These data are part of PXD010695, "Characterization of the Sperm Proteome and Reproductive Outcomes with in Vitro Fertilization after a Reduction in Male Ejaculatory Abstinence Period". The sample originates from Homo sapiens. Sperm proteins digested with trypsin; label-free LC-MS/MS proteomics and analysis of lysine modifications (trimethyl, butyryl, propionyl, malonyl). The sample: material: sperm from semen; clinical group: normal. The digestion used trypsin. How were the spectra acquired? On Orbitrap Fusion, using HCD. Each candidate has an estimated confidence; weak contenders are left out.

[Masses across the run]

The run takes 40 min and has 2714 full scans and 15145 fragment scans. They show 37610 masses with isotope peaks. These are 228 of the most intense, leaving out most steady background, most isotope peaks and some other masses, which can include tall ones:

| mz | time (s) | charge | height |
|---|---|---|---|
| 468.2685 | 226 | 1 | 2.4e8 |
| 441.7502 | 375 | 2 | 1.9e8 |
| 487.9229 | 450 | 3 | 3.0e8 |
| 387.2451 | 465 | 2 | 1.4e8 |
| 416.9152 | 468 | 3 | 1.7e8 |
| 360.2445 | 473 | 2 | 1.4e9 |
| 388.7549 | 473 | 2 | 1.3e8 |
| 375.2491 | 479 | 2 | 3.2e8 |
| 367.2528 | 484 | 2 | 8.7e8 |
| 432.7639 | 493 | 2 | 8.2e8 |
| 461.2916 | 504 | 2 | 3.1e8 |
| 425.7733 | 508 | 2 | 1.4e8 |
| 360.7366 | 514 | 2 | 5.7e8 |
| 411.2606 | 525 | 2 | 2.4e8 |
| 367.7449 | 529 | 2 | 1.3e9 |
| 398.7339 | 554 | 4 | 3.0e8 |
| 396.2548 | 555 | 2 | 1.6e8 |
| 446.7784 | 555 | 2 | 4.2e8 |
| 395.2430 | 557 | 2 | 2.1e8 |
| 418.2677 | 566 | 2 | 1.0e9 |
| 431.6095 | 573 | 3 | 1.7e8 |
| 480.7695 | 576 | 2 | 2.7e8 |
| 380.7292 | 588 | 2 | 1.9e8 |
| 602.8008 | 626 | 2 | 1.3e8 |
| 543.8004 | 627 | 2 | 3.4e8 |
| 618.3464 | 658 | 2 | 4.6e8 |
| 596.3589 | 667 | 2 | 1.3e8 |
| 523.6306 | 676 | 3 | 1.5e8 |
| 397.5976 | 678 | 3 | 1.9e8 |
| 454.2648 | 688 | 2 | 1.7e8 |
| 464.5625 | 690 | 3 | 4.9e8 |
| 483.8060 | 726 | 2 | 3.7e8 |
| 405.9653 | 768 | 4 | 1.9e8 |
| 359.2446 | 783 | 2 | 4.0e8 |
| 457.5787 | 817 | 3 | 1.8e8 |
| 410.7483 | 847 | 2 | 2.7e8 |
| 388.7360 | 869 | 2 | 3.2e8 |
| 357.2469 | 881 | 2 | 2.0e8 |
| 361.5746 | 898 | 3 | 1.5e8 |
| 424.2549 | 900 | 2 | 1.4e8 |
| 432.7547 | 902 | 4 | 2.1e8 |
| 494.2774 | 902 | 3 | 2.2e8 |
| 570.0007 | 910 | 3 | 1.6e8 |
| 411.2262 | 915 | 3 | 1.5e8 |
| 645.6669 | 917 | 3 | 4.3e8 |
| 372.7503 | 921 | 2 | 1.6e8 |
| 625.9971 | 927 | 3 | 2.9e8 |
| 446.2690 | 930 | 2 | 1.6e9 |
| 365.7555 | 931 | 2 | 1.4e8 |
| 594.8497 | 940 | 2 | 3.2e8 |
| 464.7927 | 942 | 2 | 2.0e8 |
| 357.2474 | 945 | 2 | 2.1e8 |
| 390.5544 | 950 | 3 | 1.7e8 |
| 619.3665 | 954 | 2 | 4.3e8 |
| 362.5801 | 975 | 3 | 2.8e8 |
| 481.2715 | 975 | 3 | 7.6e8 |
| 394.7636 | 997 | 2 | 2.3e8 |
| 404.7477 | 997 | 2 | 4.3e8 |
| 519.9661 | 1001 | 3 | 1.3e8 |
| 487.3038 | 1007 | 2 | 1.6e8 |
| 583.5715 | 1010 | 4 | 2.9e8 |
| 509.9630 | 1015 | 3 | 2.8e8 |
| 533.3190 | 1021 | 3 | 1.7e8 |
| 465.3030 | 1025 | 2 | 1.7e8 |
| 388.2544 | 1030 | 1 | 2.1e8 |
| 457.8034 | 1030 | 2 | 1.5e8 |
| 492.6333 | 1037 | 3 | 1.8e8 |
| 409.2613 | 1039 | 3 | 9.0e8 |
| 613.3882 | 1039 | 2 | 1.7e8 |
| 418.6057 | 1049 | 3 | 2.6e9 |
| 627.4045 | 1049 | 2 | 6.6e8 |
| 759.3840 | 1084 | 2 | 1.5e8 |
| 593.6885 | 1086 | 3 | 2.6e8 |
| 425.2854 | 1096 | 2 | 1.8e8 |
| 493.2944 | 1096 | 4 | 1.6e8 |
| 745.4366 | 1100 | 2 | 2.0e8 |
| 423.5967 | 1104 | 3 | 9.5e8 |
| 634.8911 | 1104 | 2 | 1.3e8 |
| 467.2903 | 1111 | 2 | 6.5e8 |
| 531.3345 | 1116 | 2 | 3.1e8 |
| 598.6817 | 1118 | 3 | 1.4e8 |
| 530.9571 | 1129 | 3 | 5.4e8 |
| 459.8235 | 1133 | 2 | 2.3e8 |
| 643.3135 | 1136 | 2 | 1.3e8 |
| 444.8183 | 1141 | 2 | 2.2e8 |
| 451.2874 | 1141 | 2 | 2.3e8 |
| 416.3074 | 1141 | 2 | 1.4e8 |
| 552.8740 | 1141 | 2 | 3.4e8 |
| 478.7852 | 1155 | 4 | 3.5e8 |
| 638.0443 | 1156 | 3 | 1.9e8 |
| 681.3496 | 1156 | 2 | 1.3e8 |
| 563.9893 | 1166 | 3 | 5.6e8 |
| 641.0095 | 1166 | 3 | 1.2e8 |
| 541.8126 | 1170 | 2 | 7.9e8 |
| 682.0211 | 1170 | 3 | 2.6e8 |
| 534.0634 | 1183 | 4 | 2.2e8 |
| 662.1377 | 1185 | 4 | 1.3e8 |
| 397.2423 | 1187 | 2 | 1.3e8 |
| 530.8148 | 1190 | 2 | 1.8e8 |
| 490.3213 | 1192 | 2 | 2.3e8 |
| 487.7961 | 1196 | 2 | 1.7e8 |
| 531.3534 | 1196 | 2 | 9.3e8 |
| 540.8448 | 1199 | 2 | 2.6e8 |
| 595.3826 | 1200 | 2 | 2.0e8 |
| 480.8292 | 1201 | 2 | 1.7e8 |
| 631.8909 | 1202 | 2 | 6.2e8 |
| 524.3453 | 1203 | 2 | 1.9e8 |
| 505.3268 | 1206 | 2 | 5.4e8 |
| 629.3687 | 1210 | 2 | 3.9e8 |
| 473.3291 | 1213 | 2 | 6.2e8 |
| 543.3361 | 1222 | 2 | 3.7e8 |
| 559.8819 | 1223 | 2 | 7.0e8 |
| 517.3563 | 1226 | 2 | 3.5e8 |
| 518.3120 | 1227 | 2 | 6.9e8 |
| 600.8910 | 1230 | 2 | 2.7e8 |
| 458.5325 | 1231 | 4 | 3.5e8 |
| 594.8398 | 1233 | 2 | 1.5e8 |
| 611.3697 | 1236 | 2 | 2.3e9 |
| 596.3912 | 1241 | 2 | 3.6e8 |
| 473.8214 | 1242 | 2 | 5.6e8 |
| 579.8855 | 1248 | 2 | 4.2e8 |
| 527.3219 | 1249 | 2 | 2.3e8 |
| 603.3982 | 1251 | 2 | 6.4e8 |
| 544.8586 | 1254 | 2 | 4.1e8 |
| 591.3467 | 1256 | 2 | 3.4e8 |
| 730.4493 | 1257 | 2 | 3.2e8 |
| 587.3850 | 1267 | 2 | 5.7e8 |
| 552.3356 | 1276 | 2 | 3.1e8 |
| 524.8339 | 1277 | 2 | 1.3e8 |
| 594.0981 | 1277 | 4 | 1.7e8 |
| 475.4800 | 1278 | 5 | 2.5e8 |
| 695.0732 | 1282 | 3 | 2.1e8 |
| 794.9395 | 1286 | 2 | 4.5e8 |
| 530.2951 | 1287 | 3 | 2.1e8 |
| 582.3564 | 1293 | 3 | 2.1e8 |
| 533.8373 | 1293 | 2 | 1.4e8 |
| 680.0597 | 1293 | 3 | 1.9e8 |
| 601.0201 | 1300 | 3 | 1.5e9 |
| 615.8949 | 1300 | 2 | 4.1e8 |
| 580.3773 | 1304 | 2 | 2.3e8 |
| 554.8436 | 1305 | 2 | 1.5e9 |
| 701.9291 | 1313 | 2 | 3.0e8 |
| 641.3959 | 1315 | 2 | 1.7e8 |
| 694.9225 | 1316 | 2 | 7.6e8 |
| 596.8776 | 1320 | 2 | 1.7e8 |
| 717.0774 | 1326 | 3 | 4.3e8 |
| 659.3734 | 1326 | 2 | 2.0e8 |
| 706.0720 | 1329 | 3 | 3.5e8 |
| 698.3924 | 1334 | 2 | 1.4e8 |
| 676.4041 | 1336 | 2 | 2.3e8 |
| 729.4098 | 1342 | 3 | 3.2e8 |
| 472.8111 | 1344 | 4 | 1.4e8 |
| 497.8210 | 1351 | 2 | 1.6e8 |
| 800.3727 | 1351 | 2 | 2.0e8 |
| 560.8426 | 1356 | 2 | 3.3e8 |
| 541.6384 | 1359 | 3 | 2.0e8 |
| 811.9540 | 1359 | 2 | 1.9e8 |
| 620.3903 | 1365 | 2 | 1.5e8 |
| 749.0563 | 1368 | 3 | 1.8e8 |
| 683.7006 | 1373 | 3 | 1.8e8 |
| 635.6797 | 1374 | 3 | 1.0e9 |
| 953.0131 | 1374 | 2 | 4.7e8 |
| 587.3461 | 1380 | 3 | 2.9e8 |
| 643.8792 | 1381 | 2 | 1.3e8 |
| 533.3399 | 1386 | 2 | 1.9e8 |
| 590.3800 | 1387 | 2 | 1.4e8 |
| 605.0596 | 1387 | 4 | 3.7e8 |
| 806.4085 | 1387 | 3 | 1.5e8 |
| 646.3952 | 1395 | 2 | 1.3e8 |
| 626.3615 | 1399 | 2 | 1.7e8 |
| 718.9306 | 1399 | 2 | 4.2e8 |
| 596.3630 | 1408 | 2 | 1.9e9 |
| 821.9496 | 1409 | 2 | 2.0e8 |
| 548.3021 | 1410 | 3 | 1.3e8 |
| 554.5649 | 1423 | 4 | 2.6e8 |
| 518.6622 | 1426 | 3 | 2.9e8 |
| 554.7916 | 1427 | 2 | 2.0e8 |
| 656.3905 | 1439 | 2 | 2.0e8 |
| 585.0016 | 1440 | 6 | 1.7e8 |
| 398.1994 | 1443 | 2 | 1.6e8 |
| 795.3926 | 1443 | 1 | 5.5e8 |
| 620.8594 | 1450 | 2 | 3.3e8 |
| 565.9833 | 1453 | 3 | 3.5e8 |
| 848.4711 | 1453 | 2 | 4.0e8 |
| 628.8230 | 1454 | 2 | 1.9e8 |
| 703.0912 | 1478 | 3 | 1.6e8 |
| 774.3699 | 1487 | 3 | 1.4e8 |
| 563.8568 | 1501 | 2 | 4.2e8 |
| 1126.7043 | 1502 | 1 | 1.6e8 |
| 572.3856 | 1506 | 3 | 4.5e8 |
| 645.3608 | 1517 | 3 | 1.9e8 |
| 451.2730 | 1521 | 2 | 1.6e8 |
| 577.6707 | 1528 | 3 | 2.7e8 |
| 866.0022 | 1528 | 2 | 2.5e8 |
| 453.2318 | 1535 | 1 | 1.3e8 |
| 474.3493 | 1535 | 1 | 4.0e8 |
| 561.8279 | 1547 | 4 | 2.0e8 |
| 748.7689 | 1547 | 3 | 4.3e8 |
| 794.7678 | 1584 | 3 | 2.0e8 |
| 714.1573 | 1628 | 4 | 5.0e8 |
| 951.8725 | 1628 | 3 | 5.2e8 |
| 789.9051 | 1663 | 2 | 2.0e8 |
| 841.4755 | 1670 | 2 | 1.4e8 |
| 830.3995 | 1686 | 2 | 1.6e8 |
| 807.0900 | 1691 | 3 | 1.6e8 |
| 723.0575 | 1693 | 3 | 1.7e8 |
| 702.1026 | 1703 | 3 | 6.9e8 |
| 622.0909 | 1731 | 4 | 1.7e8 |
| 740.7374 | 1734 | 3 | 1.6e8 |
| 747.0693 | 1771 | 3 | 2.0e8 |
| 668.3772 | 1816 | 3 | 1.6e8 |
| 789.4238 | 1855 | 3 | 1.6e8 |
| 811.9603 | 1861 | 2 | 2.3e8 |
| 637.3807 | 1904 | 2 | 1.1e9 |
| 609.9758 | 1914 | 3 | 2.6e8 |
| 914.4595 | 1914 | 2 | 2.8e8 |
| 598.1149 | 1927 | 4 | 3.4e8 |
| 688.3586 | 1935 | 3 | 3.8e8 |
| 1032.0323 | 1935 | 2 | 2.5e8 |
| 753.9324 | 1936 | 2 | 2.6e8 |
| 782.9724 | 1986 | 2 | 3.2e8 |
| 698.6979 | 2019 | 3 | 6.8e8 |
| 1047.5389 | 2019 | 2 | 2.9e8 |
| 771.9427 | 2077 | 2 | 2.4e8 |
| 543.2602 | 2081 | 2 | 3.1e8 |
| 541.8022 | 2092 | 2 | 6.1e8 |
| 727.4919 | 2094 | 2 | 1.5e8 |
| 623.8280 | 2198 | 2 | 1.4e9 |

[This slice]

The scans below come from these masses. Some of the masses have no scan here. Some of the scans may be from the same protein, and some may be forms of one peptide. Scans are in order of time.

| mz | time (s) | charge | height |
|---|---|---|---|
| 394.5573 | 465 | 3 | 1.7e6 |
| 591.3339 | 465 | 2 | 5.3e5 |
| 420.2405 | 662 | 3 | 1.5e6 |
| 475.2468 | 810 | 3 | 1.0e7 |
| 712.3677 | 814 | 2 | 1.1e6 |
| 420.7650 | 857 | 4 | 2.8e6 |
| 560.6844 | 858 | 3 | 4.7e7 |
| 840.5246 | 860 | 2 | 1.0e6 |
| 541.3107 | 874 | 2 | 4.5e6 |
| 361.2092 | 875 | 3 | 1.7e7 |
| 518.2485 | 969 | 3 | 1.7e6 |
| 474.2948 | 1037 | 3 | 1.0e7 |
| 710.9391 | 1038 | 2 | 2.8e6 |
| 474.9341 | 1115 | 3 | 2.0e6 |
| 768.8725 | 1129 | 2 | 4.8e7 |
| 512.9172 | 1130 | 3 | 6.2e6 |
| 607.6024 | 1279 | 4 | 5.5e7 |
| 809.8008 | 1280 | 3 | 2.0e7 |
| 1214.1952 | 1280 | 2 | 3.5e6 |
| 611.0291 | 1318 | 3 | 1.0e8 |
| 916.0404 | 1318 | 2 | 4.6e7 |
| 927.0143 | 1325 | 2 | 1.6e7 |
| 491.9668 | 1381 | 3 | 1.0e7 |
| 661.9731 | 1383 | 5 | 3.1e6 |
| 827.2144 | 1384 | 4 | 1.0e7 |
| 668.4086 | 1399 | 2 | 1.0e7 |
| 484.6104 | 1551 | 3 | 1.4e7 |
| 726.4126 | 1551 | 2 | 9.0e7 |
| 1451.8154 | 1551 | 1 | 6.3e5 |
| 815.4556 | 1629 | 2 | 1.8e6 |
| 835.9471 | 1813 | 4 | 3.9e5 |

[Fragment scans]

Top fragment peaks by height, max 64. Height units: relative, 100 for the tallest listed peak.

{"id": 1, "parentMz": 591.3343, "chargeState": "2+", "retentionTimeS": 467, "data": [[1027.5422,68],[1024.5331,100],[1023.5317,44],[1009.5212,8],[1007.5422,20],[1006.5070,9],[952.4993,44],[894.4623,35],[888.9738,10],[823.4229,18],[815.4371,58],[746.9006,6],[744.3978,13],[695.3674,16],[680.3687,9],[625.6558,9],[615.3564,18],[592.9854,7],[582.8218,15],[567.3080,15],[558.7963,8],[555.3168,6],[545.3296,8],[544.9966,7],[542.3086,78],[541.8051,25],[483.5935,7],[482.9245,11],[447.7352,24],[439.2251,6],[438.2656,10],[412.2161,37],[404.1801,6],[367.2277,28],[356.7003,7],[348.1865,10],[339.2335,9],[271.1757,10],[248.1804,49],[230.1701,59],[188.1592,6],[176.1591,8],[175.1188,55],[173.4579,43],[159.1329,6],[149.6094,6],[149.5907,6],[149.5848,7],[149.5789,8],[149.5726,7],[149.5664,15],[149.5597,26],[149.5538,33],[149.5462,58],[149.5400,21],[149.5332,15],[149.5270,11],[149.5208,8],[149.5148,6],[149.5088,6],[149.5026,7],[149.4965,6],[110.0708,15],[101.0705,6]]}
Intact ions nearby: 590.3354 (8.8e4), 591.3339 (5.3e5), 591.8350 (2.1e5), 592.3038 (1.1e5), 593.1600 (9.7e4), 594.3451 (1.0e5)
Peak annotations: 175.1188: y1, 615.3564: y5, 744.3978: y6, 815.4371: y7, 367.2277: b1, 438.2656: b2, 567.3080: b3, 695.3674: b4, 348.1865: b4++, 823.4229: b5, 412.2161: b5++, 894.4623: b6, 447.7352: b6++, 1007.5422: b7, 271.1757: y2-NH3, 439.2251: b6-NH3++, 339.2335: a1, 582.8218: p-NH3++, 101.0705: imm. Q, 110.0708: imm. H, 230.1701: intact tag
Top candidate: (tmt)-HAEQQALR
Confidence in the match: high
Protein: Histone-arginine methyltransferase CARM1 (CARM1, Q86X55)

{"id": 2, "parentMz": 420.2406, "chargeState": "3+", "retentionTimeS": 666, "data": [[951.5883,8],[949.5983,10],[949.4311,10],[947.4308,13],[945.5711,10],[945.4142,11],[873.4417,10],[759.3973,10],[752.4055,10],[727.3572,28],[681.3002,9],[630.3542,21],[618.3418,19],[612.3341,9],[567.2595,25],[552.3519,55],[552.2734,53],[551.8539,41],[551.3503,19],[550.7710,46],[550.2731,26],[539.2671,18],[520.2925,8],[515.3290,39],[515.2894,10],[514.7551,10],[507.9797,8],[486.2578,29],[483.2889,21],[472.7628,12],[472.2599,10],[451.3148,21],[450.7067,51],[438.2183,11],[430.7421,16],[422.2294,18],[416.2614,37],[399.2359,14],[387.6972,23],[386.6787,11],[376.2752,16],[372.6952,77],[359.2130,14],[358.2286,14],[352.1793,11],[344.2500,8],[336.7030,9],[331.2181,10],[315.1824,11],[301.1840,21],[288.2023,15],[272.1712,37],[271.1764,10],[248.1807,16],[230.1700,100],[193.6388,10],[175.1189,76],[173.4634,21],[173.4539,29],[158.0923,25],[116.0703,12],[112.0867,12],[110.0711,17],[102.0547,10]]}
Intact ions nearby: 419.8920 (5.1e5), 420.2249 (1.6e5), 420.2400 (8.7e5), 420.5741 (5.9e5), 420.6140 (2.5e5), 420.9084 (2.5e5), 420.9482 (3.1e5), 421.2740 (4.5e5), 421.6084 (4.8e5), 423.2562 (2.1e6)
Peak annotations: 175.1189: y1, 288.2023: y2, 416.2614: y3, 515.3290: y4, 630.3542: y5, 759.3973: y6, 873.4417: y7, 193.6388: b1++, 315.1824: b3++, 372.6952: b4++, 422.2294: b5++, 486.2578: b6++, 158.0923: y1-NH3, 271.1764: y2-NH3, 399.2359: y3-NH3, 483.2889: b2-NH3, 612.3341: b3-NH3, 727.3572: b4-NH3, 102.0547: imm. E, 112.0867: imm. R-NH3, 230.1700: intact tag
Top candidate: (tmt)-RNEDVQLR
Confidence in the match: high
Protein: Serine/threonine-protein phosphatase 2A 65 kDa regulatory subunit A alpha isoform (PPP2R1A, P30153) (or a close relative)

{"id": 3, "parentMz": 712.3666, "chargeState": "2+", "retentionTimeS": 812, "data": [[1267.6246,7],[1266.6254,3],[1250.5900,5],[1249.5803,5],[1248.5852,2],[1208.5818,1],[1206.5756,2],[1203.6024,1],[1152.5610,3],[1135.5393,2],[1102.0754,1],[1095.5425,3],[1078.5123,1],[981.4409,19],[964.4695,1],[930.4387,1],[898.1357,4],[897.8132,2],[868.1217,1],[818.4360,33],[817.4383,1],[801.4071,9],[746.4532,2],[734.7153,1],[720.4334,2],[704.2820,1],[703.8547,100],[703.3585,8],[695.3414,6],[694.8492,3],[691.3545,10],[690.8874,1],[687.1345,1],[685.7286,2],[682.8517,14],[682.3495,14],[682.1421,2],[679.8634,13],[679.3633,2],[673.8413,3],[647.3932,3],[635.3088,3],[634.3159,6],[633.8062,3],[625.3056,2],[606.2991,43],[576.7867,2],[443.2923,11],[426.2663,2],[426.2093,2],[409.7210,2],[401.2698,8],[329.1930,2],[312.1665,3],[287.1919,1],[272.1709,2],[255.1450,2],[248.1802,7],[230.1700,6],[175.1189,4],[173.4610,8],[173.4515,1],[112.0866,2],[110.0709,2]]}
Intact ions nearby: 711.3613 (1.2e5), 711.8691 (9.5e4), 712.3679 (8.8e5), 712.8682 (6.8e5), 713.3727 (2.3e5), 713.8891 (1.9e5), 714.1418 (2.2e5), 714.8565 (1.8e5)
Peak annotations: 175.1189: y1, 272.1709: y2, 329.1930: y3, 606.2991: y5, 981.4409: y8, 287.1919: b1, 443.2923: b2, 818.4360: b5, 409.7210: b5++, 1095.5425: b7, 1152.5610: b8, 576.7867: b8++, 625.3056: b9++, 255.1450: y2-NH3, 312.1665: y3-NH3, 426.2093: y4-NH3, 426.2663: b2-NH3, 801.4071: b5-NH3, 964.4695: b6-NH3, 1078.5123: b7-NH3, 1135.5393: b8-NH3, 703.3585: p-H2O++, 703.8547: p-NH3++, 112.0866: imm. R-NH3, 230.1700: intact tag
Top candidate: (tmt)-GRPYDYNGPR
Confidence in the match: high
Protein: Protein disulfide-isomerase A4 (PDIA4, P13667)

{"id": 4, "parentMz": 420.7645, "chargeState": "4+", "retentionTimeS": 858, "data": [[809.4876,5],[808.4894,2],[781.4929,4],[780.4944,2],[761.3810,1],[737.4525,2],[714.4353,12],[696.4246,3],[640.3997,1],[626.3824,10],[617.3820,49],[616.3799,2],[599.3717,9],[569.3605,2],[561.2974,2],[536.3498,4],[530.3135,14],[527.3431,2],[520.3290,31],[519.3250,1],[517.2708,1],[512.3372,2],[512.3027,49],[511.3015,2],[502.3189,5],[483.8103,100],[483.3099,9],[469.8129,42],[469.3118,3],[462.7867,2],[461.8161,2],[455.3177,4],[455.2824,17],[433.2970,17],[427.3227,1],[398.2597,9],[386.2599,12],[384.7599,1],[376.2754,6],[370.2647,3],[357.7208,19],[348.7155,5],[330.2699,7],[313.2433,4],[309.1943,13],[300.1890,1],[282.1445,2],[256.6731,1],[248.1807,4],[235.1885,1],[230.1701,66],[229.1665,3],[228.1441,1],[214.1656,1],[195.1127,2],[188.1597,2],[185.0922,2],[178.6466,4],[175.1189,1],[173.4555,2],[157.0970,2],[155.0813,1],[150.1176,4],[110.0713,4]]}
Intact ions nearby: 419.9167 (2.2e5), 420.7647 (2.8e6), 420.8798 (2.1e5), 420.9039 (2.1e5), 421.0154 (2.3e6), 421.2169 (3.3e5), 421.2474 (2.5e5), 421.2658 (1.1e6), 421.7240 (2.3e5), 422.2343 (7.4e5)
Peak annotations: 376.2754: y1, 433.2970: y2, 520.3290: y3, 617.3820: y4, 309.1943: y4++, 714.4353: y5, 357.7208: y5++, 536.3498: y6++, 398.2597: b2, 455.2824: b3, 512.3027: b4, 483.8103: b6++, 502.3189: y3-H2O, 599.3717: y4-H2O, 300.1890: y4-H2O++, 696.4246: y5-H2O, 348.7155: y5-H2O++, 527.3431: y6-H2O++, 370.2647: a2, 155.0813: internal GP, 157.0970: internal PS-CO, 185.0922: internal PS, 195.1127: internal PP, 282.1445: internal PPS, 427.3227: internal PK(tmt)-CO, 455.3177: internal PK(tmt), 512.3372: internal GPK(tmt), 569.3605: internal GGPK(tmt), 230.1701: intact tag
Top candidate: (tmt)-PAGGPK(tmt)PPSGK(tmt)
Confidence in the match: high
Protein: T-complex protein 1 subunit theta (CCT8, P50990)

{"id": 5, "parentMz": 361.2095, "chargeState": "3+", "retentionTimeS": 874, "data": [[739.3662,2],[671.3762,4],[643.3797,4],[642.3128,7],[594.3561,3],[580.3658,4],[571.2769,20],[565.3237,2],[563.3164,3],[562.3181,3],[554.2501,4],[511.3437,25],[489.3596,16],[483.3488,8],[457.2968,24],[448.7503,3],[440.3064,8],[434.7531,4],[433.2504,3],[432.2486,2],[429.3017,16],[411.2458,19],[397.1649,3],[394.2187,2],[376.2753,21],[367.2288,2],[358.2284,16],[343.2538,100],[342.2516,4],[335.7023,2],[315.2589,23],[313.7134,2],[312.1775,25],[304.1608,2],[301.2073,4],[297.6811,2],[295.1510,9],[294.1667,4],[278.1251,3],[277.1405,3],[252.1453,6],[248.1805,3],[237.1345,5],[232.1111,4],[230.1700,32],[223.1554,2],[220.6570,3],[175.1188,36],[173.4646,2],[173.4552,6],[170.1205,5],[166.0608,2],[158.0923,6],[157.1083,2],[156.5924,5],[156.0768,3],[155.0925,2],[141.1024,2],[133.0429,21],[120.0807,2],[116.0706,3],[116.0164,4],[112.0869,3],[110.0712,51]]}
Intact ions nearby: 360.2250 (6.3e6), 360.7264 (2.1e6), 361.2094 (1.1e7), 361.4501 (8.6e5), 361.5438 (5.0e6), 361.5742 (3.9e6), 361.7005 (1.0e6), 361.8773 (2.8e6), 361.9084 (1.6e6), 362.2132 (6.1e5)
Peak annotations: 175.1188: y1, 312.1775: y2, 156.5924: y2++, 411.2458: y3, 571.2769: y4, 642.3128: y5, 739.3662: y6, 343.2538: b1, 440.3064: b2, 511.3437: b3, 671.3762: b4, 157.1083: y1-H2O, 158.0923: y1-NH3, 294.1667: y2-H2O, 295.1510: y2-NH3, 394.2187: y3-NH3, 554.2501: y4-NH3, 315.2589: a1, 483.3488: a3, 643.3797: a4, 237.1345: internal VH, 397.1649: internal C(cam)VH, 110.0712: imm. H, 112.0869: imm. R-NH3, 133.0429: imm. C(cam), 230.1700: intact tag
Top candidate: (tmt)-IPAC(cam)VHR
Confidence in the match: high
Protein: Protein SPATA31F1 (SPATA31F1, Q6ZU69) (or a close relative)

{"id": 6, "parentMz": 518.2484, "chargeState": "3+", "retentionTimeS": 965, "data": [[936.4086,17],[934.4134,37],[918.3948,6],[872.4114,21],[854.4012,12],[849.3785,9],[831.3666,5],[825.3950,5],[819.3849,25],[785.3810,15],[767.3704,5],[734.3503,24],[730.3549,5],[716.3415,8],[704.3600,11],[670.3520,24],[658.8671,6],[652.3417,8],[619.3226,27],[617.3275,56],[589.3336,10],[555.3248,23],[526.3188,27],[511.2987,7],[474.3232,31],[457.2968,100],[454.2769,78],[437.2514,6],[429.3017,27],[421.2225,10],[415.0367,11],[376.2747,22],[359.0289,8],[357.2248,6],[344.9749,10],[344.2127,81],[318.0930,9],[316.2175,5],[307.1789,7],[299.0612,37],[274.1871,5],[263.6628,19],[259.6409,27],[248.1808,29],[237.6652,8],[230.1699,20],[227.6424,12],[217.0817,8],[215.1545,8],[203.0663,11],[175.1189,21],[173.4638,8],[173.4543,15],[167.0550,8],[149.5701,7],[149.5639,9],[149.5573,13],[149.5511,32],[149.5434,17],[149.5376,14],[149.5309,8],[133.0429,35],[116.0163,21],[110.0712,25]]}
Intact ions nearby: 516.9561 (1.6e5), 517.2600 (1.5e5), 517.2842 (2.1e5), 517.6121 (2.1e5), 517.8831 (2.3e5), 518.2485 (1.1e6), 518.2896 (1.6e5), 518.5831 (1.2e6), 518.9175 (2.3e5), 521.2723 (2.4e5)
Peak annotations: 175.1189: y1, 274.1871: y2, 421.2225: y3, 259.6409: y4++, 619.3226: y5, 734.3503: y6, 849.3785: y7, 936.4086: y8, 344.2127: b1, 457.2968: b2, 617.3275: b3, 704.3600: b4, 819.3849: b5, 934.4134: b6, 357.2248: y3-CH4SO, 454.2769: y4-CH4SO, 227.6424: y4-CH4SO++, 555.3248: y5-CH4SO, 670.3520: y6-CH4SO, 716.3415: y6-H2O, 785.3810: y7-CH4SO, 831.3666: y7-H2O, 872.4114: y8-CH4SO, 918.3948: y8-H2O, 316.2175: a1, 429.3017: a2, 589.3336: a3, 203.0663: internal SD, 217.0817: internal DT, 318.0930: internal SDD, 133.0429: imm. C(cam), 230.1699: intact tag
Top candidate: (tmt)-NLC(cam)SDDTPM(ox)VR
Confidence in the match: high
Protein: Serine/threonine-protein phosphatase 2A 65 kDa regulatory subunit A alpha isoform (PPP2R1A, P30153)

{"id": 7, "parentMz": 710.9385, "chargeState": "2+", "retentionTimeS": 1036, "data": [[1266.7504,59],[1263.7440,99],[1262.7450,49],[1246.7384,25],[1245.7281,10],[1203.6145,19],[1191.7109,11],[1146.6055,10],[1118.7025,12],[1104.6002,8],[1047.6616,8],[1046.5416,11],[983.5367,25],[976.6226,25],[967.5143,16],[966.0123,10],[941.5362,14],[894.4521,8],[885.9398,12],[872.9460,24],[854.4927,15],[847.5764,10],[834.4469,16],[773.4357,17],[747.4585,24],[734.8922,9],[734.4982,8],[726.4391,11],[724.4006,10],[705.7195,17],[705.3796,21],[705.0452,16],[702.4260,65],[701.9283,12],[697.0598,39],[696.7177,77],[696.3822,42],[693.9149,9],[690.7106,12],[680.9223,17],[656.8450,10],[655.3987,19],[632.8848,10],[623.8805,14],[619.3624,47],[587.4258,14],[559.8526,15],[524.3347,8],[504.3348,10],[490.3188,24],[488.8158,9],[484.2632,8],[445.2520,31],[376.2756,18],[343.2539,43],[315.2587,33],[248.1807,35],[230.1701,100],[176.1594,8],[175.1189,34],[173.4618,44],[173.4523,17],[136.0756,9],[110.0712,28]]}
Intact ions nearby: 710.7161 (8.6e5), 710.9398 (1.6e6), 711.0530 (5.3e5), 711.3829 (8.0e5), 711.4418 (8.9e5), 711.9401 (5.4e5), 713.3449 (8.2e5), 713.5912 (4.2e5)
Peak annotations: 175.1189: y1, 445.2520: y4, 834.4469: y7, 587.4258: b1, 734.4982: b2, 847.5764: b3, 976.6226: b4, 488.8158: b4++, 1047.6616: b5, 524.3347: b5++, 1118.7025: b6, 559.8526: b6++, 623.8805: b7++, 701.9283: p-H2O++, 702.4260: p-NH3++, 230.1701: intact tag
Top candidate: (tmt)-K(tmt)FIEAAQR
Confidence in the match: high
Protein: COP9 signalosome complex subunit 4 (COPS4, Q9BT78)

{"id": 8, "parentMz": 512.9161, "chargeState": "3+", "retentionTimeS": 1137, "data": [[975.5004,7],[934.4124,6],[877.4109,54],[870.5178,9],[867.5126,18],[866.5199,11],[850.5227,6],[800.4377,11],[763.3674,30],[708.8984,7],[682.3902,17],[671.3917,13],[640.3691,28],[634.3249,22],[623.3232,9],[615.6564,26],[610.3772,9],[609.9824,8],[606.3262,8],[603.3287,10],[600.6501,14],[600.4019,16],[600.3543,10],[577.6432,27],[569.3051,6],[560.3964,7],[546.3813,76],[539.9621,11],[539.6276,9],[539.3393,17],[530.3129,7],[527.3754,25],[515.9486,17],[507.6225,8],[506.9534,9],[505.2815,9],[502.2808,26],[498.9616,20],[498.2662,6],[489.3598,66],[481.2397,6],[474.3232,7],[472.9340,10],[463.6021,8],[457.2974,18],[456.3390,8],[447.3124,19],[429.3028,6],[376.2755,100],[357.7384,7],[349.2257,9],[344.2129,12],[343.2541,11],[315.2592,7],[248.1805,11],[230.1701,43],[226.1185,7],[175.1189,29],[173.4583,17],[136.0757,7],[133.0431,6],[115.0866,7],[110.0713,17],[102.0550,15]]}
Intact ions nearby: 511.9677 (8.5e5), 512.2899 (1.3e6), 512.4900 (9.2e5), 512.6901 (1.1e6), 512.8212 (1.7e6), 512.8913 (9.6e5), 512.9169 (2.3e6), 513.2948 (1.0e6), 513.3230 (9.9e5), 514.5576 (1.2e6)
Compared with scan 6, this peptide measures about 16.00 Da lighter. Recurring here: scan 6's b1, b2, b6 and y1. Shifted by that mass: scan 6's y5 to 603.3287.
Peak annotations: 175.1189: y1, 502.2808: y4, 603.3287: y5, 344.2129: b1, 457.2974: b2, 934.4124: b6, 429.3028: a2, 133.0431: imm. C(cam), 230.1701: intact tag
Top candidate: (tmt)-NLC(cam)SDDTPMVR
Confidence in the match: fairly high
Protein: Serine/threonine-protein phosphatase 2A 65 kDa regulatory subunit A alpha isoform (PPP2R1A, P30153)

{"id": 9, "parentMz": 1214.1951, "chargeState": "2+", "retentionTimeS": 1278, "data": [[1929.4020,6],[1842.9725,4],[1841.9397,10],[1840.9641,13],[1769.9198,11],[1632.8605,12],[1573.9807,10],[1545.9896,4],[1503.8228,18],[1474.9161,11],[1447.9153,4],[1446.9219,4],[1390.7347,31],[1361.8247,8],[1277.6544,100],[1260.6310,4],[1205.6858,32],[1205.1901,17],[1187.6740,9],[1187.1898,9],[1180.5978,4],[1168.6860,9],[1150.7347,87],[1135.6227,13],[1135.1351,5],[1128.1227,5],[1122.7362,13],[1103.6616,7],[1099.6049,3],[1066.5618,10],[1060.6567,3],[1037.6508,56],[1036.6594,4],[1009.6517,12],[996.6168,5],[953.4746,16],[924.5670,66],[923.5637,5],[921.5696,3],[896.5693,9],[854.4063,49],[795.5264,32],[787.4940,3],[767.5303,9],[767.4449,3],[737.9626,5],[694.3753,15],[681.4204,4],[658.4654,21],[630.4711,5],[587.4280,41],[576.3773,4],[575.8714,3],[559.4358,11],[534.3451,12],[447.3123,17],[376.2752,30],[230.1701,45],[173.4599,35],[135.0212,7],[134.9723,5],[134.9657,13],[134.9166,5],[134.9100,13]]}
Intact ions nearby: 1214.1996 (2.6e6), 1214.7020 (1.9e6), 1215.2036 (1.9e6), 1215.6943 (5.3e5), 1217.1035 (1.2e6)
Peak annotations: 376.2752: y1, 447.3123: y2, 534.3451: y3, 694.3753: y4, 854.4063: y5, 953.4746: y6, 1066.5618: y7, 1180.5978: y8, 1277.6544: y9, 1390.7347: y10, 1503.8228: y11, 1632.8605: y12, 1769.9198: y13, 1840.9641: y14, 587.4280: b1, 658.4654: b2, 795.5264: b3, 924.5670: b4, 1037.6508: b5, 1150.7347: b6, 1361.8247: b8, 681.4204: b8++, 1474.9161: b9, 737.9626: b9++, 1573.9807: b10, 787.4940: b10++, 1260.6310: y9-NH3, 559.4358: a1, 630.4711: a2, 767.5303: a3, 896.5693: a4, 1009.6517: a5, 1122.7362: a6, 1446.9219: a9, 1545.9896: a10, 1205.1901: p-H2O++, 1205.6858: p-NH3++, 230.1701: intact tag, 1447.9153: a9 iso1
Top candidate: (tmt)-K(tmt)AHEILPNLVC(cam)C(cam)SAK(tmt)
Confidence in the match: high
Protein: T-complex protein 1 subunit theta (CCT8, P50990)

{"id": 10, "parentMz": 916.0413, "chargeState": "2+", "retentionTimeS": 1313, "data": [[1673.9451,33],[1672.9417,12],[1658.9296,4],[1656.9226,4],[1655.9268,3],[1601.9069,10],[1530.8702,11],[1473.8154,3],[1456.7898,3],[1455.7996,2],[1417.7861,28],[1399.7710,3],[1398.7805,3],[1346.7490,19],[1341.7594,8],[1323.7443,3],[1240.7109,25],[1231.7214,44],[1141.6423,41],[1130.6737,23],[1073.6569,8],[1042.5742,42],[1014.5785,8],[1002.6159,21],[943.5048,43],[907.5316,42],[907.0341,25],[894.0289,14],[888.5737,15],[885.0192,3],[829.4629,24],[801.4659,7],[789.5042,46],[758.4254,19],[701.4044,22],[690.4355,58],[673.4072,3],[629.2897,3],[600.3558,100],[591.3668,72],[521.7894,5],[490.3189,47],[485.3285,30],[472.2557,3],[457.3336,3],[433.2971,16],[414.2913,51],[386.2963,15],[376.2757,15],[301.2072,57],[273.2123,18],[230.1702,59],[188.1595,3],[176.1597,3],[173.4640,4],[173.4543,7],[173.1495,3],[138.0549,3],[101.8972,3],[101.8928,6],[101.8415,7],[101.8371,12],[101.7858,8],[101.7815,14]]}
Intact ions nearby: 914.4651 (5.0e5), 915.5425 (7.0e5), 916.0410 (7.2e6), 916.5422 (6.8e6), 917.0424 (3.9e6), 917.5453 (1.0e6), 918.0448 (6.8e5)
Peak annotations: 376.2757: y1, 433.2971: y2, 490.3189: y3, 591.3668: y4, 690.4355: y5, 789.5042: y6, 888.5737: y7, 1002.6159: y8, 1073.6569: y9, 1130.6737: y10, 1231.7214: y11, 1346.7490: y12, 1417.7861: y13, 1530.8702: y14, 301.2072: b1, 414.2913: b2, 485.3285: b3, 600.3558: b4, 701.4044: b5, 758.4254: b6, 829.4629: b7, 943.5048: b8, 1042.5742: b9, 1141.6423: b10, 1240.7109: b11, 1341.7594: b12, 1398.7805: b13, 1455.7996: b14, 673.4072: y5-NH3, 1399.7710: y13-H2O, 1323.7443: b12-H2O, 273.2123: a1, 386.2963: a2, 457.3336: a3, 801.4659: a7, 1014.5785: a9, 907.0341: p-H2O++, 907.5316: p-NH3++, 230.1702: intact tag
Top candidate: (tmt)-AIADTGANVVVTGGK(tmt)
Confidence in the match: high
Protein: T-complex protein 1 subunit theta (CCT8, P50990)

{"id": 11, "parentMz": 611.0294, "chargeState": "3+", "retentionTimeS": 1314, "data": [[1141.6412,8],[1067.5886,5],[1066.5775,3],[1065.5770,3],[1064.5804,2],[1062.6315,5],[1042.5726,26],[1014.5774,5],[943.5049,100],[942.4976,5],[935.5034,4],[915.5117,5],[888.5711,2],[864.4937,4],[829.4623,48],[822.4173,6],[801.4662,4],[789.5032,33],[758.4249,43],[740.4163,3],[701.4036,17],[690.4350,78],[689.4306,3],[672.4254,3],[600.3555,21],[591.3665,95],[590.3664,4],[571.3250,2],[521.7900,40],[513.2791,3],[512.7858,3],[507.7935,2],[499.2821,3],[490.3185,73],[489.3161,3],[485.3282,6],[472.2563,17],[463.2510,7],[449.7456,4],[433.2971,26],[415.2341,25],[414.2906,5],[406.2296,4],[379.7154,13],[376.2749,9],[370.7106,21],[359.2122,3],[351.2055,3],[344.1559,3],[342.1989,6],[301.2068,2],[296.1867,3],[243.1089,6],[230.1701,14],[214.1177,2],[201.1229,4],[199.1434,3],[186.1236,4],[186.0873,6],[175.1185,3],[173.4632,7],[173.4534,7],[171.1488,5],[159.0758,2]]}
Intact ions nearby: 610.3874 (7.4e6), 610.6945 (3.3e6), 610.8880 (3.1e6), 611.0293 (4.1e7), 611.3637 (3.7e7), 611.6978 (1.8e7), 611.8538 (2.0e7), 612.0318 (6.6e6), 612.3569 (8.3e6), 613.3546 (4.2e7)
Same neutral mass as scan 10, at another charge and at about the same time. Shared peaks include scan 10's b10, y1, y2, y3, y4, y5, y6 and y7.
Peak annotations: 376.2749: y1, 433.2971: y2, 490.3185: y3, 591.3665: y4, 296.1867: y4++, 690.4350: y5, 789.5032: y6, 888.5711: y7, 301.2068: b1, 414.2906: b2, 485.3282: b3, 600.3555: b4, 701.4036: b5, 758.4249: b6, 829.4623: b7, 943.5049: b8, 1042.5726: b9, 1141.6412: b10, 672.4254: y5-H2O, 740.4163: b6-H2O, 801.4662: a7, 915.5117: a8, 1014.5774: a9, 159.0758: internal TG, 171.1488: internal VV-CO, 186.0873: internal AN, 186.1236: internal NV-CO, 199.1434: internal VV, 201.1229: internal VT, 214.1177: internal NV, 243.1089: internal GAN, 344.1559: internal TGAN, 230.1701: intact tag
Top candidate: (tmt)-AIADTGANVVVTGGK(tmt)
Confidence in the match: high
Protein: T-complex protein 1 subunit theta (CCT8, P50990)

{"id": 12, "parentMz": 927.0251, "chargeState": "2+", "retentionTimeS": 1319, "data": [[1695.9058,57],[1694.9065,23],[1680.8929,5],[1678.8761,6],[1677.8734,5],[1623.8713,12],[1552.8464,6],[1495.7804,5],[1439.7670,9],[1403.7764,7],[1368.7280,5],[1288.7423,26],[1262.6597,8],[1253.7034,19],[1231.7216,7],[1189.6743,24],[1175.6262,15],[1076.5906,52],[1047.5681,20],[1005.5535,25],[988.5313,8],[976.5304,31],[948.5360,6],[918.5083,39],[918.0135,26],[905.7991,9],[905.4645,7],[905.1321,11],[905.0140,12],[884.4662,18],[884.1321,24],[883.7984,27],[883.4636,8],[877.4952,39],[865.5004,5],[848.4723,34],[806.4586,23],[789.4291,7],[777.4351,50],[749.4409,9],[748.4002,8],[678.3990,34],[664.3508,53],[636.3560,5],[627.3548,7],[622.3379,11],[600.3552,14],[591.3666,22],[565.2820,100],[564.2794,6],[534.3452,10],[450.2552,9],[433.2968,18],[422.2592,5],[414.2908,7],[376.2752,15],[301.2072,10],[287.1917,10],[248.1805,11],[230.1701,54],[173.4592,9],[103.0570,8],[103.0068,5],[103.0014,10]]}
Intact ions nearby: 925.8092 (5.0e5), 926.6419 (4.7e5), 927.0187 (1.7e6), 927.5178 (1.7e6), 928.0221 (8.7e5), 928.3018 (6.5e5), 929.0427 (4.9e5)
Peak annotations: 376.2752: y1, 433.2968: y2, 591.3666: y4, 1231.7216: y11, 1368.7280: y12, 1439.7670: y13, 1552.8464: y14, 301.2072: b1, 414.2908: b2, 622.3379: b4, 918.5083: p-NH3++, 230.1701: intact tag
Top candidate: (tmt)-AIADTGANVVVTGGK(tmt) with a sodium ion in place of a proton (+21.982 Da); the site is not settled
Confidence in the match: low
Protein: T-complex protein 1 subunit theta (CCT8, P50990), if the peptide is right

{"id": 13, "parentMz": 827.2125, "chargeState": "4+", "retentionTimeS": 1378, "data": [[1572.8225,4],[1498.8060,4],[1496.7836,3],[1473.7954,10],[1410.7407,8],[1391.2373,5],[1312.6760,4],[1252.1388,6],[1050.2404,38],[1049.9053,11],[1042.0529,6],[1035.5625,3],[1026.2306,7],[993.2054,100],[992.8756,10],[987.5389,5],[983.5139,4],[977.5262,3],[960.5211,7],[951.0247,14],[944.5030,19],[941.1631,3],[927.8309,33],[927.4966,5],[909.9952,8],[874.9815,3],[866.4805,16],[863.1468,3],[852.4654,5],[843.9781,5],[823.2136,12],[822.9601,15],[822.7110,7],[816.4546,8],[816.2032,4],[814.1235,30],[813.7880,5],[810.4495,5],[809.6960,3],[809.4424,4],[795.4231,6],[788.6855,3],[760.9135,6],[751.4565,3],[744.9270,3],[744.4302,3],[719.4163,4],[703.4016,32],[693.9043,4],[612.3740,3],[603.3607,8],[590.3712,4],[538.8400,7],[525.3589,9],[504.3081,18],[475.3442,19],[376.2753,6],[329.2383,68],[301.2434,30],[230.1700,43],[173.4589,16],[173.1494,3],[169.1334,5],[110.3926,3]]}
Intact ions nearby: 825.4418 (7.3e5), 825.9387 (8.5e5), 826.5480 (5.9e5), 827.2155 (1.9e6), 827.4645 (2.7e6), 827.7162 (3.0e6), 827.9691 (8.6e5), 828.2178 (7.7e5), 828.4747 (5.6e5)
Peak annotations: 376.2753: y1, 475.3442: y2, 590.3712: y3, 719.4163: y4, 538.8400: y5++, 603.3607: y6++, 703.4016: y8++, 760.9135: y9++, 810.4495: y10++, 909.9952: y12++, 960.5211: y13++, 1042.0529: y14++, 814.1235: y15+++, 852.4654: y16+++, 1391.2373: y18++, 927.8309: y18+++, 993.2054: y20+++, 329.2383: b1, 525.3589: b3, 751.4565: b5, 866.4805: b6, 612.3740: b7++, 693.9043: b8++, 744.4302: b9++, 843.9781: b11++, 951.0247: b13++, 863.1468: b17+++, 944.5030: b19+++, 977.5262: b20+++, 301.2434: a1, 822.7110: p-H2O++++, 822.9601: p-NH3++++, 230.1700: intact tag, 744.9270: b9++ iso1, 823.2136: p-NH3++++ iso1
Top candidate: (tmt)-VPVPEDK(tmt)YTAQVDAEEK(tmt)EDVK(tmt)
Confidence in the match: high
Protein: ATP synthase peripheral stalk subunit d, mitochondrial (ATP5PD, O75947)

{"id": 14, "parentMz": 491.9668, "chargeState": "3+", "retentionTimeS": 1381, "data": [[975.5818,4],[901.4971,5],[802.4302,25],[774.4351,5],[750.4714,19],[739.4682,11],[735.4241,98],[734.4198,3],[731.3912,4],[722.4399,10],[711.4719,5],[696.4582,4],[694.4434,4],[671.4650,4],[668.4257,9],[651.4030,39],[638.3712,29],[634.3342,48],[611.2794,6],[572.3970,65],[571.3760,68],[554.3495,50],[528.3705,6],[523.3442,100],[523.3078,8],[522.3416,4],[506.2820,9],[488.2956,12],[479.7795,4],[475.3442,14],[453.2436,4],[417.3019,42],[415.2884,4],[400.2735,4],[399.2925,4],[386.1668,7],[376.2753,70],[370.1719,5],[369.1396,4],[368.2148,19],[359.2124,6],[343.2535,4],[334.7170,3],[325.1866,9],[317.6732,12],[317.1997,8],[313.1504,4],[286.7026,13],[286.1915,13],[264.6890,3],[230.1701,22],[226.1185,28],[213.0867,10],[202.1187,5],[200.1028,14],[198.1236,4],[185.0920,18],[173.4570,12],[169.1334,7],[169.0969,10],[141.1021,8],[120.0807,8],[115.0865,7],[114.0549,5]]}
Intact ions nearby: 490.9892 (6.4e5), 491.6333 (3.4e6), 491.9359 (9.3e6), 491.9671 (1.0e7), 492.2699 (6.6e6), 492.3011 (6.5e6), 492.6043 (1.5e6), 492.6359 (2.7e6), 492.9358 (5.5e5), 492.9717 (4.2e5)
Peak annotations: 376.2753: y1, 475.3442: y2, 572.3970: y3, 286.7026: y3++, 671.4650: y4, 359.2124: b1, 506.2820: b2, 634.3342: b3, 731.3912: b4, 802.4302: b5, 901.4971: b6, 774.4351: a5, 120.0807: imm. F, 230.1701: intact tag
Top candidate: (tmt)-EFQPAVPVK(tmt) as its M+1 isotope
Confidence in the match: high
Protein: Protein SPATA31F1 (SPATA31F1, Q6ZU69)

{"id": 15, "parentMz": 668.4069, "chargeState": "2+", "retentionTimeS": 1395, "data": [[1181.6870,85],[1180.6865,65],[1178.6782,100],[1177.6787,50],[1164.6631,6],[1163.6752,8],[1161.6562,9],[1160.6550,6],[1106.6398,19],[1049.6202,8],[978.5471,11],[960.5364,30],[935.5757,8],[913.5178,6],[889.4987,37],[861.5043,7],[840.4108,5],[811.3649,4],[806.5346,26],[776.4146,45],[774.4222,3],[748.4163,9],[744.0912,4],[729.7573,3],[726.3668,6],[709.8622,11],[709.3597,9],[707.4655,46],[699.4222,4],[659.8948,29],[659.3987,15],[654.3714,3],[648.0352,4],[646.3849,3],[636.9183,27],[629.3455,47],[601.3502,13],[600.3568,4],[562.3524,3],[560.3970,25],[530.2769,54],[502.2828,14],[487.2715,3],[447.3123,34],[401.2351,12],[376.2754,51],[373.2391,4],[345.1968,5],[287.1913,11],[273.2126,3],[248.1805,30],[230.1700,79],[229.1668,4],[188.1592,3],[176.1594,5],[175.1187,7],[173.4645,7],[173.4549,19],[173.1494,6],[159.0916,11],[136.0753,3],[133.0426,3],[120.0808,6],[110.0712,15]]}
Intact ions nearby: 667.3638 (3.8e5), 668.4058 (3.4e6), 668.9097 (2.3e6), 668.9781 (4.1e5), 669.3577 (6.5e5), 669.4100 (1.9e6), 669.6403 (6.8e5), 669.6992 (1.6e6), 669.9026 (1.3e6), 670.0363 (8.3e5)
Peak annotations: 376.2754: y1, 447.3123: y2, 560.3970: y3, 707.4655: y4, 806.5346: y5, 935.5757: y6, 1049.6202: y7, 287.1913: b1, 401.2351: b2, 530.2769: b3, 629.3455: b4, 776.4146: b5, 889.4987: b6, 960.5364: b7, 373.2391: a2, 502.2828: a3, 601.3502: a4, 748.4163: a5, 861.5043: a6, 659.3987: p-H2O++, 659.8948: p-NH3++, 120.0808: imm. F, 230.1700: intact tag
Top candidate: (tmt)-GNEVFLAK(tmt)
Confidence in the match: high
Protein: T-complex protein 1 subunit theta (CCT8, P50990)

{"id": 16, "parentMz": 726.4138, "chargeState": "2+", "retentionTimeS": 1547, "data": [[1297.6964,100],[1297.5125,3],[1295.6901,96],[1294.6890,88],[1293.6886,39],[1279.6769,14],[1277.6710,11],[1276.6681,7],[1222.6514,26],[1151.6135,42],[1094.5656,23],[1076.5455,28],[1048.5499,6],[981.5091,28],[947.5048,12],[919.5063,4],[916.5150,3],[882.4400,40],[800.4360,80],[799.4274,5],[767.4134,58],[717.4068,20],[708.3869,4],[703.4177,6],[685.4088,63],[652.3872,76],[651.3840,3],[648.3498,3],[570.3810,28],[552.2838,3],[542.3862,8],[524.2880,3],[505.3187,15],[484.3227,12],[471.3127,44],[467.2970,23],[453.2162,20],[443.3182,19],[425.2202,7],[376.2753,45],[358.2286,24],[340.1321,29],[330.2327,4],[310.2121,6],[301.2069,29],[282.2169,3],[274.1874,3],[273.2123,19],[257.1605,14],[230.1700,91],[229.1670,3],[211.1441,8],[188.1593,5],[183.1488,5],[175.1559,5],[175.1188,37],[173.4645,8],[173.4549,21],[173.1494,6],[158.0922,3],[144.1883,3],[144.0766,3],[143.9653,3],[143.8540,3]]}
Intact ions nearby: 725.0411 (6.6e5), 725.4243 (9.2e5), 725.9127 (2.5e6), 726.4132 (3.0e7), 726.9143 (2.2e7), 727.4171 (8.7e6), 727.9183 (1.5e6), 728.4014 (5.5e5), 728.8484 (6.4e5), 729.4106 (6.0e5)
Peak annotations: 376.2753: y1, 505.3187: y2, 652.3872: y3, 767.4134: y4, 882.4400: y5, 981.5091: y6, 1151.6135: y8, 301.2069: b1, 358.2286: b2, 471.3127: b3, 570.3810: b4, 685.4088: b5, 800.4360: b6, 947.5048: b7, 1076.5455: b8, 273.2123: a1, 330.2327: a2, 443.3182: a3, 542.3862: a4, 919.5063: a7, 1048.5499: a8, 717.4068: p-H2O++, 230.1700: intact tag
Top candidate: (tmt)-AGLVDDFEK(tmt)
Confidence in the match: high
Protein: ATP synthase peripheral stalk subunit d, mitochondrial (ATP5PD, O75947)

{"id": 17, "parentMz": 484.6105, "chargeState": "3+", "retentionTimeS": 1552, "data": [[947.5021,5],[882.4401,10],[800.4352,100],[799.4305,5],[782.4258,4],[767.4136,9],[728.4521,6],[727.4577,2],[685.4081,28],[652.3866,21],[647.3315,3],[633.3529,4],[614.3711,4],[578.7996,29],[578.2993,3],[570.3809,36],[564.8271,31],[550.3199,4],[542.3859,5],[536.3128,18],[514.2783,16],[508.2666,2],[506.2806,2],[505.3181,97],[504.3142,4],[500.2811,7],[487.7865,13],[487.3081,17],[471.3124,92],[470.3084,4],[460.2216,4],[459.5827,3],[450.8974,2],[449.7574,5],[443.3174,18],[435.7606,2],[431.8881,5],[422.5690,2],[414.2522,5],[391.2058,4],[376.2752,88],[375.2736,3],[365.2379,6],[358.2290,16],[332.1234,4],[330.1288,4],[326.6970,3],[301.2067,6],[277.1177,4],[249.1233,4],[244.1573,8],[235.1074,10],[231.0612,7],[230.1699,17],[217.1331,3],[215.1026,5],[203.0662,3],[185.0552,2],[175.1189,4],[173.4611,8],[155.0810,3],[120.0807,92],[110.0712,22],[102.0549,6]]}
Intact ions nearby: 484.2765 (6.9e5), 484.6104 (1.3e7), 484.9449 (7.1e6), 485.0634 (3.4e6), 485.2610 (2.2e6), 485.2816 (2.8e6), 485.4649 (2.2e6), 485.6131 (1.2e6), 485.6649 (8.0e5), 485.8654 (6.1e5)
Same neutral mass as scan 16, in a different charge state and at about the same time. Recurring here: scan 16's b5, b6, b7, y1, y2, y3, y4 and y5.
Peak annotations: 376.2752: y1, 505.3181: y2, 652.3866: y3, 326.6970: y3++, 767.4136: y4, 882.4401: y5, 301.2067: b1, 358.2290: b2, 471.3124: b3, 570.3809: b4, 685.4081: b5, 800.4352: b6, 947.5021: b7, 487.3081: y2-H2O, 244.1573: y2-H2O++, 782.4258: b6-H2O, 443.3174: a3, 542.3859: a4, 203.0662: internal DD-CO, 215.1026: internal VD, 231.0612: internal DD, 249.1233: internal FE-CO, 277.1177: internal FE, 330.1288: internal VDD, 102.0549: imm. E, 120.0807: imm. F, 230.1699: intact tag
Top candidate: (tmt)-AGLVDDFEK(tmt)
Confidence in the match: high
Protein: ATP synthase peripheral stalk subunit d, mitochondrial (ATP5PD, O75947)

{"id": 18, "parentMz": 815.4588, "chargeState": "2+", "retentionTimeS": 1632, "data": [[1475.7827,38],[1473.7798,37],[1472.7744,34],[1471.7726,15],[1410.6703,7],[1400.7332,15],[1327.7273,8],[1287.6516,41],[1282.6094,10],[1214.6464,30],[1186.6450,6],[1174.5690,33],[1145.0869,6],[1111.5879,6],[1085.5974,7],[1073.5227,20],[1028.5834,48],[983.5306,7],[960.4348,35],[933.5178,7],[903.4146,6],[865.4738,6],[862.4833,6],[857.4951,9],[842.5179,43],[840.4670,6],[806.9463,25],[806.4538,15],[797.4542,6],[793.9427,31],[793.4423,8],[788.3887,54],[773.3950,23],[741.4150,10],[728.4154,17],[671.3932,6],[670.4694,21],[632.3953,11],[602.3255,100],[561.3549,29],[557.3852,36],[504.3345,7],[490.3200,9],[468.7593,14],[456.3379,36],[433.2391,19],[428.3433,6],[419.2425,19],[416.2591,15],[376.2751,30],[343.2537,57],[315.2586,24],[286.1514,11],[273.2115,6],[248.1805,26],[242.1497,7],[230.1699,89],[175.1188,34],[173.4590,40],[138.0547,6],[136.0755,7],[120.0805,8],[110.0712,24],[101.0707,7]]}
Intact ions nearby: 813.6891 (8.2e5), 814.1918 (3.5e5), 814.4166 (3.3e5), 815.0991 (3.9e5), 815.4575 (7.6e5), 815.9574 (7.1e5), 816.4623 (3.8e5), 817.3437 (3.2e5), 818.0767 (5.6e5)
Peak annotations: 175.1188: y1, 416.2591: y3, 602.3255: y5, 788.3887: y7, 903.4146: y8, 960.4348: y9, 1073.5227: y10, 1174.5690: y11, 1287.6516: y12, 343.2537: b1, 456.3379: b2, 557.3852: b3, 670.4694: b4, 842.5179: b6, 1028.5834: b8, 1085.5974: b9, 1214.6464: b10, 1327.7273: b11, 286.1514: y2-NH3, 315.2586: a1, 428.3433: a2, 1186.6450: a10, 806.4538: p-H2O++, 806.9463: p-NH3++, 242.1497: internal IQ, 101.0707: imm. Q, 230.1699: intact tag
Top candidate: (tmt)-LLTIGDAN(deam)GEIQR
Confidence in the match: high
Protein: Histone-arginine methyltransferase CARM1 (CARM1, Q86X55)

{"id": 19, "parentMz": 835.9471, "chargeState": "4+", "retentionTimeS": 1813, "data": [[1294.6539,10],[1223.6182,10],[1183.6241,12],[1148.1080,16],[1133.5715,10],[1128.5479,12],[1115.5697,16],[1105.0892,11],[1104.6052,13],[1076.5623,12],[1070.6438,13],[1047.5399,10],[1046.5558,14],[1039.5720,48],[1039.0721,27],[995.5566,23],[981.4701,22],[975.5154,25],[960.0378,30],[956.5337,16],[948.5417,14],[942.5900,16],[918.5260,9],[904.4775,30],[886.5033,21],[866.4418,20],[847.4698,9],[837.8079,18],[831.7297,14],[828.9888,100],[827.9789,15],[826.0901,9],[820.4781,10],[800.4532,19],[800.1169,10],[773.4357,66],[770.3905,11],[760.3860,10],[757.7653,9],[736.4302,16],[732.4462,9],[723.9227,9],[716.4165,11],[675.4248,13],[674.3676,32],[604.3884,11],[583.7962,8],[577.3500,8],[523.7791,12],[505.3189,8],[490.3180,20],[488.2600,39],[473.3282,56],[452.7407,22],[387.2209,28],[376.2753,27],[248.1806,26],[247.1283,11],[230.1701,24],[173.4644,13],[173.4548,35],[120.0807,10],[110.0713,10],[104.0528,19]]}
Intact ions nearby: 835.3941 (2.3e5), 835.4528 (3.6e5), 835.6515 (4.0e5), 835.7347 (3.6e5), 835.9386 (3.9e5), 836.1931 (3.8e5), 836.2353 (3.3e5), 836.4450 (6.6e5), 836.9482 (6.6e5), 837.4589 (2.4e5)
Peak annotations: 376.2753: y1, 490.3180: y2, 732.4462: y4, 847.4698: y5, 723.9227: y8++, 828.9888: y10++, 886.5033: y11++, 960.0378: y12++, 995.5566: y13++, 1039.0721: y14++, 1148.1080: y16++, 674.3676: b4, 773.4357: b5, 904.4775: b6, 975.5154: b7, 1046.5558: b8, 1183.6241: b18++, 820.4781: y10-NH3++, 1115.5697: b9-H2O, 104.0528: imm. M, 120.0807: imm. F, 230.1701: intact tag, 1039.5720: y14++ iso1
Top candidate: (tmt)-QSTQVMAASMSAFDPLK(tmt)NQDEINK(tmt)
Confidence in the match: high
Protein: Protein TFG (TFG, Q92734)

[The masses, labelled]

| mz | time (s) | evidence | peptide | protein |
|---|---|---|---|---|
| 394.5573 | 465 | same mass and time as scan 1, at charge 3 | (tmt)-HAEQQALR | CARM1 |
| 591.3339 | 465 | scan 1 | (tmt)-HAEQQALR | CARM1 |
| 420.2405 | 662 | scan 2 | (tmt)-RNEDVQLR | PPP2R1A (or a close relative) |
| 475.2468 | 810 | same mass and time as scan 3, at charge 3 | (tmt)-GRPYDYNGPR | PDIA4 |
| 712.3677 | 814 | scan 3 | (tmt)-GRPYDYNGPR | PDIA4 |
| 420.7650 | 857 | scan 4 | (tmt)-PAGGPK(tmt)PPSGK(tmt) | CCT8 |
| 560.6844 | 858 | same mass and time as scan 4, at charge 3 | (tmt)-PAGGPK(tmt)PPSGK(tmt) | CCT8 |
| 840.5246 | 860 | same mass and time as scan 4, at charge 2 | (tmt)-PAGGPK(tmt)PPSGK(tmt) | CCT8 |
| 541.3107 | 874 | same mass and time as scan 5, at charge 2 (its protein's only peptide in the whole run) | (tmt)-IPAC(cam)VHR | SPATA31F1 (or a close relative) (rests on one peptide) |
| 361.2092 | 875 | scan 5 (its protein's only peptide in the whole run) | (tmt)-IPAC(cam)VHR | SPATA31F1 (or a close relative) (rests on one peptide) |
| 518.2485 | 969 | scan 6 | (tmt)-NLC(cam)SDDTPM(ox)VR | PPP2R1A |
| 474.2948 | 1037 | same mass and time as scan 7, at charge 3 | (tmt)-K(tmt)FIEAAQR | COPS4 |
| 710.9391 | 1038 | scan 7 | (tmt)-K(tmt)FIEAAQR | COPS4 |
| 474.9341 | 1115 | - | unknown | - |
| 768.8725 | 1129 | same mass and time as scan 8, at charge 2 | (tmt)-NLC(cam)SDDTPMVR | PPP2R1A |
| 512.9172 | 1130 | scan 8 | (tmt)-NLC(cam)SDDTPMVR | PPP2R1A |
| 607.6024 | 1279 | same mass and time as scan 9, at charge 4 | (tmt)-K(tmt)AHEILPNLVC(cam)C(cam)SAK(tmt) | CCT8 |
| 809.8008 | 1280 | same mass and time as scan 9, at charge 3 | (tmt)-K(tmt)AHEILPNLVC(cam)C(cam)SAK(tmt) | CCT8 |
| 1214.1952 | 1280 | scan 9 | (tmt)-K(tmt)AHEILPNLVC(cam)C(cam)SAK(tmt) | CCT8 |
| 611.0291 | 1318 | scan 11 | (tmt)-AIADTGANVVVTGGK(tmt) | CCT8 |
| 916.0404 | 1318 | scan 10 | (tmt)-AIADTGANVVVTGGK(tmt) | CCT8 |
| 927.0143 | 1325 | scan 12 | (tmt)-AIADTGANVVVTGGK(tmt) with a sodium ion in place of a proton (+21.982 Da) (unlocalised) (only a guess) | CCT8, if the peptide is right |
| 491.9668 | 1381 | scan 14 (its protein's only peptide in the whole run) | (tmt)-EFQPAVPVK(tmt) as its M+1 isotope | SPATA31F1 (rests on one peptide) |
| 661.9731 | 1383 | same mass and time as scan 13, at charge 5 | (tmt)-VPVPEDK(tmt)YTAQVDAEEK(tmt)EDVK(tmt) | ATP5PD |
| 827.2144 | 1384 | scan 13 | (tmt)-VPVPEDK(tmt)YTAQVDAEEK(tmt)EDVK(tmt) | ATP5PD |
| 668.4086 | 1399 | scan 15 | (tmt)-GNEVFLAK(tmt) | CCT8 |
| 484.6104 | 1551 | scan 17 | (tmt)-AGLVDDFEK(tmt) | ATP5PD |
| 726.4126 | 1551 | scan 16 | (tmt)-AGLVDDFEK(tmt) | ATP5PD |
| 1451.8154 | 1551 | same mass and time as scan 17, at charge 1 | (tmt)-AGLVDDFEK(tmt) | ATP5PD |
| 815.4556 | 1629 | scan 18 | (tmt)-LLTIGDAN(deam)GEIQR | CARM1 |
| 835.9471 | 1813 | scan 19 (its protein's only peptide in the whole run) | (tmt)-QSTQVMAASMSAFDPLK(tmt)NQDEINK(tmt) | TFG (rests on one peptide) |

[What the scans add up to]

- Scans 1 and 18: 2 peptides of Histone-arginine methyltransferase CARM1 (CARM1, Q86X55). These scans cover residues 37-57 of its 608 residues.
- Scans 2, 6 and 8: 2 peptides of Serine/threonine-protein phosphatase 2A 65 kDa regulatory subunit A alpha isoform (PPP2R1A, P30153). These scans cover residues 21-28 and 172-182 of its 589 residues. 1 of the peptides could also come from a close relative.
- Scans 4, 9, 10, 11 and 15: 4 peptides of T-complex protein 1 subunit theta (CCT8, P50990). These scans cover residues 138-152, 174-181, 282-296 and 529-539 of its 548 residues. Scan 12 may belong here too.
- Scans 5 and 14: 2 peptides of Protein SPATA31F1 (SPATA31F1, Q6ZU69). These scans cover residues 692-698 and 855-863 of its 1335 residues. 1 of the peptides could also come from a close relative.
- Scans 13, 16 and 17: 2 peptides of ATP synthase peripheral stalk subunit d, mitochondrial (ATP5PD, O75947). These scans cover residues 64-72 and 79-99 of its 161 residues.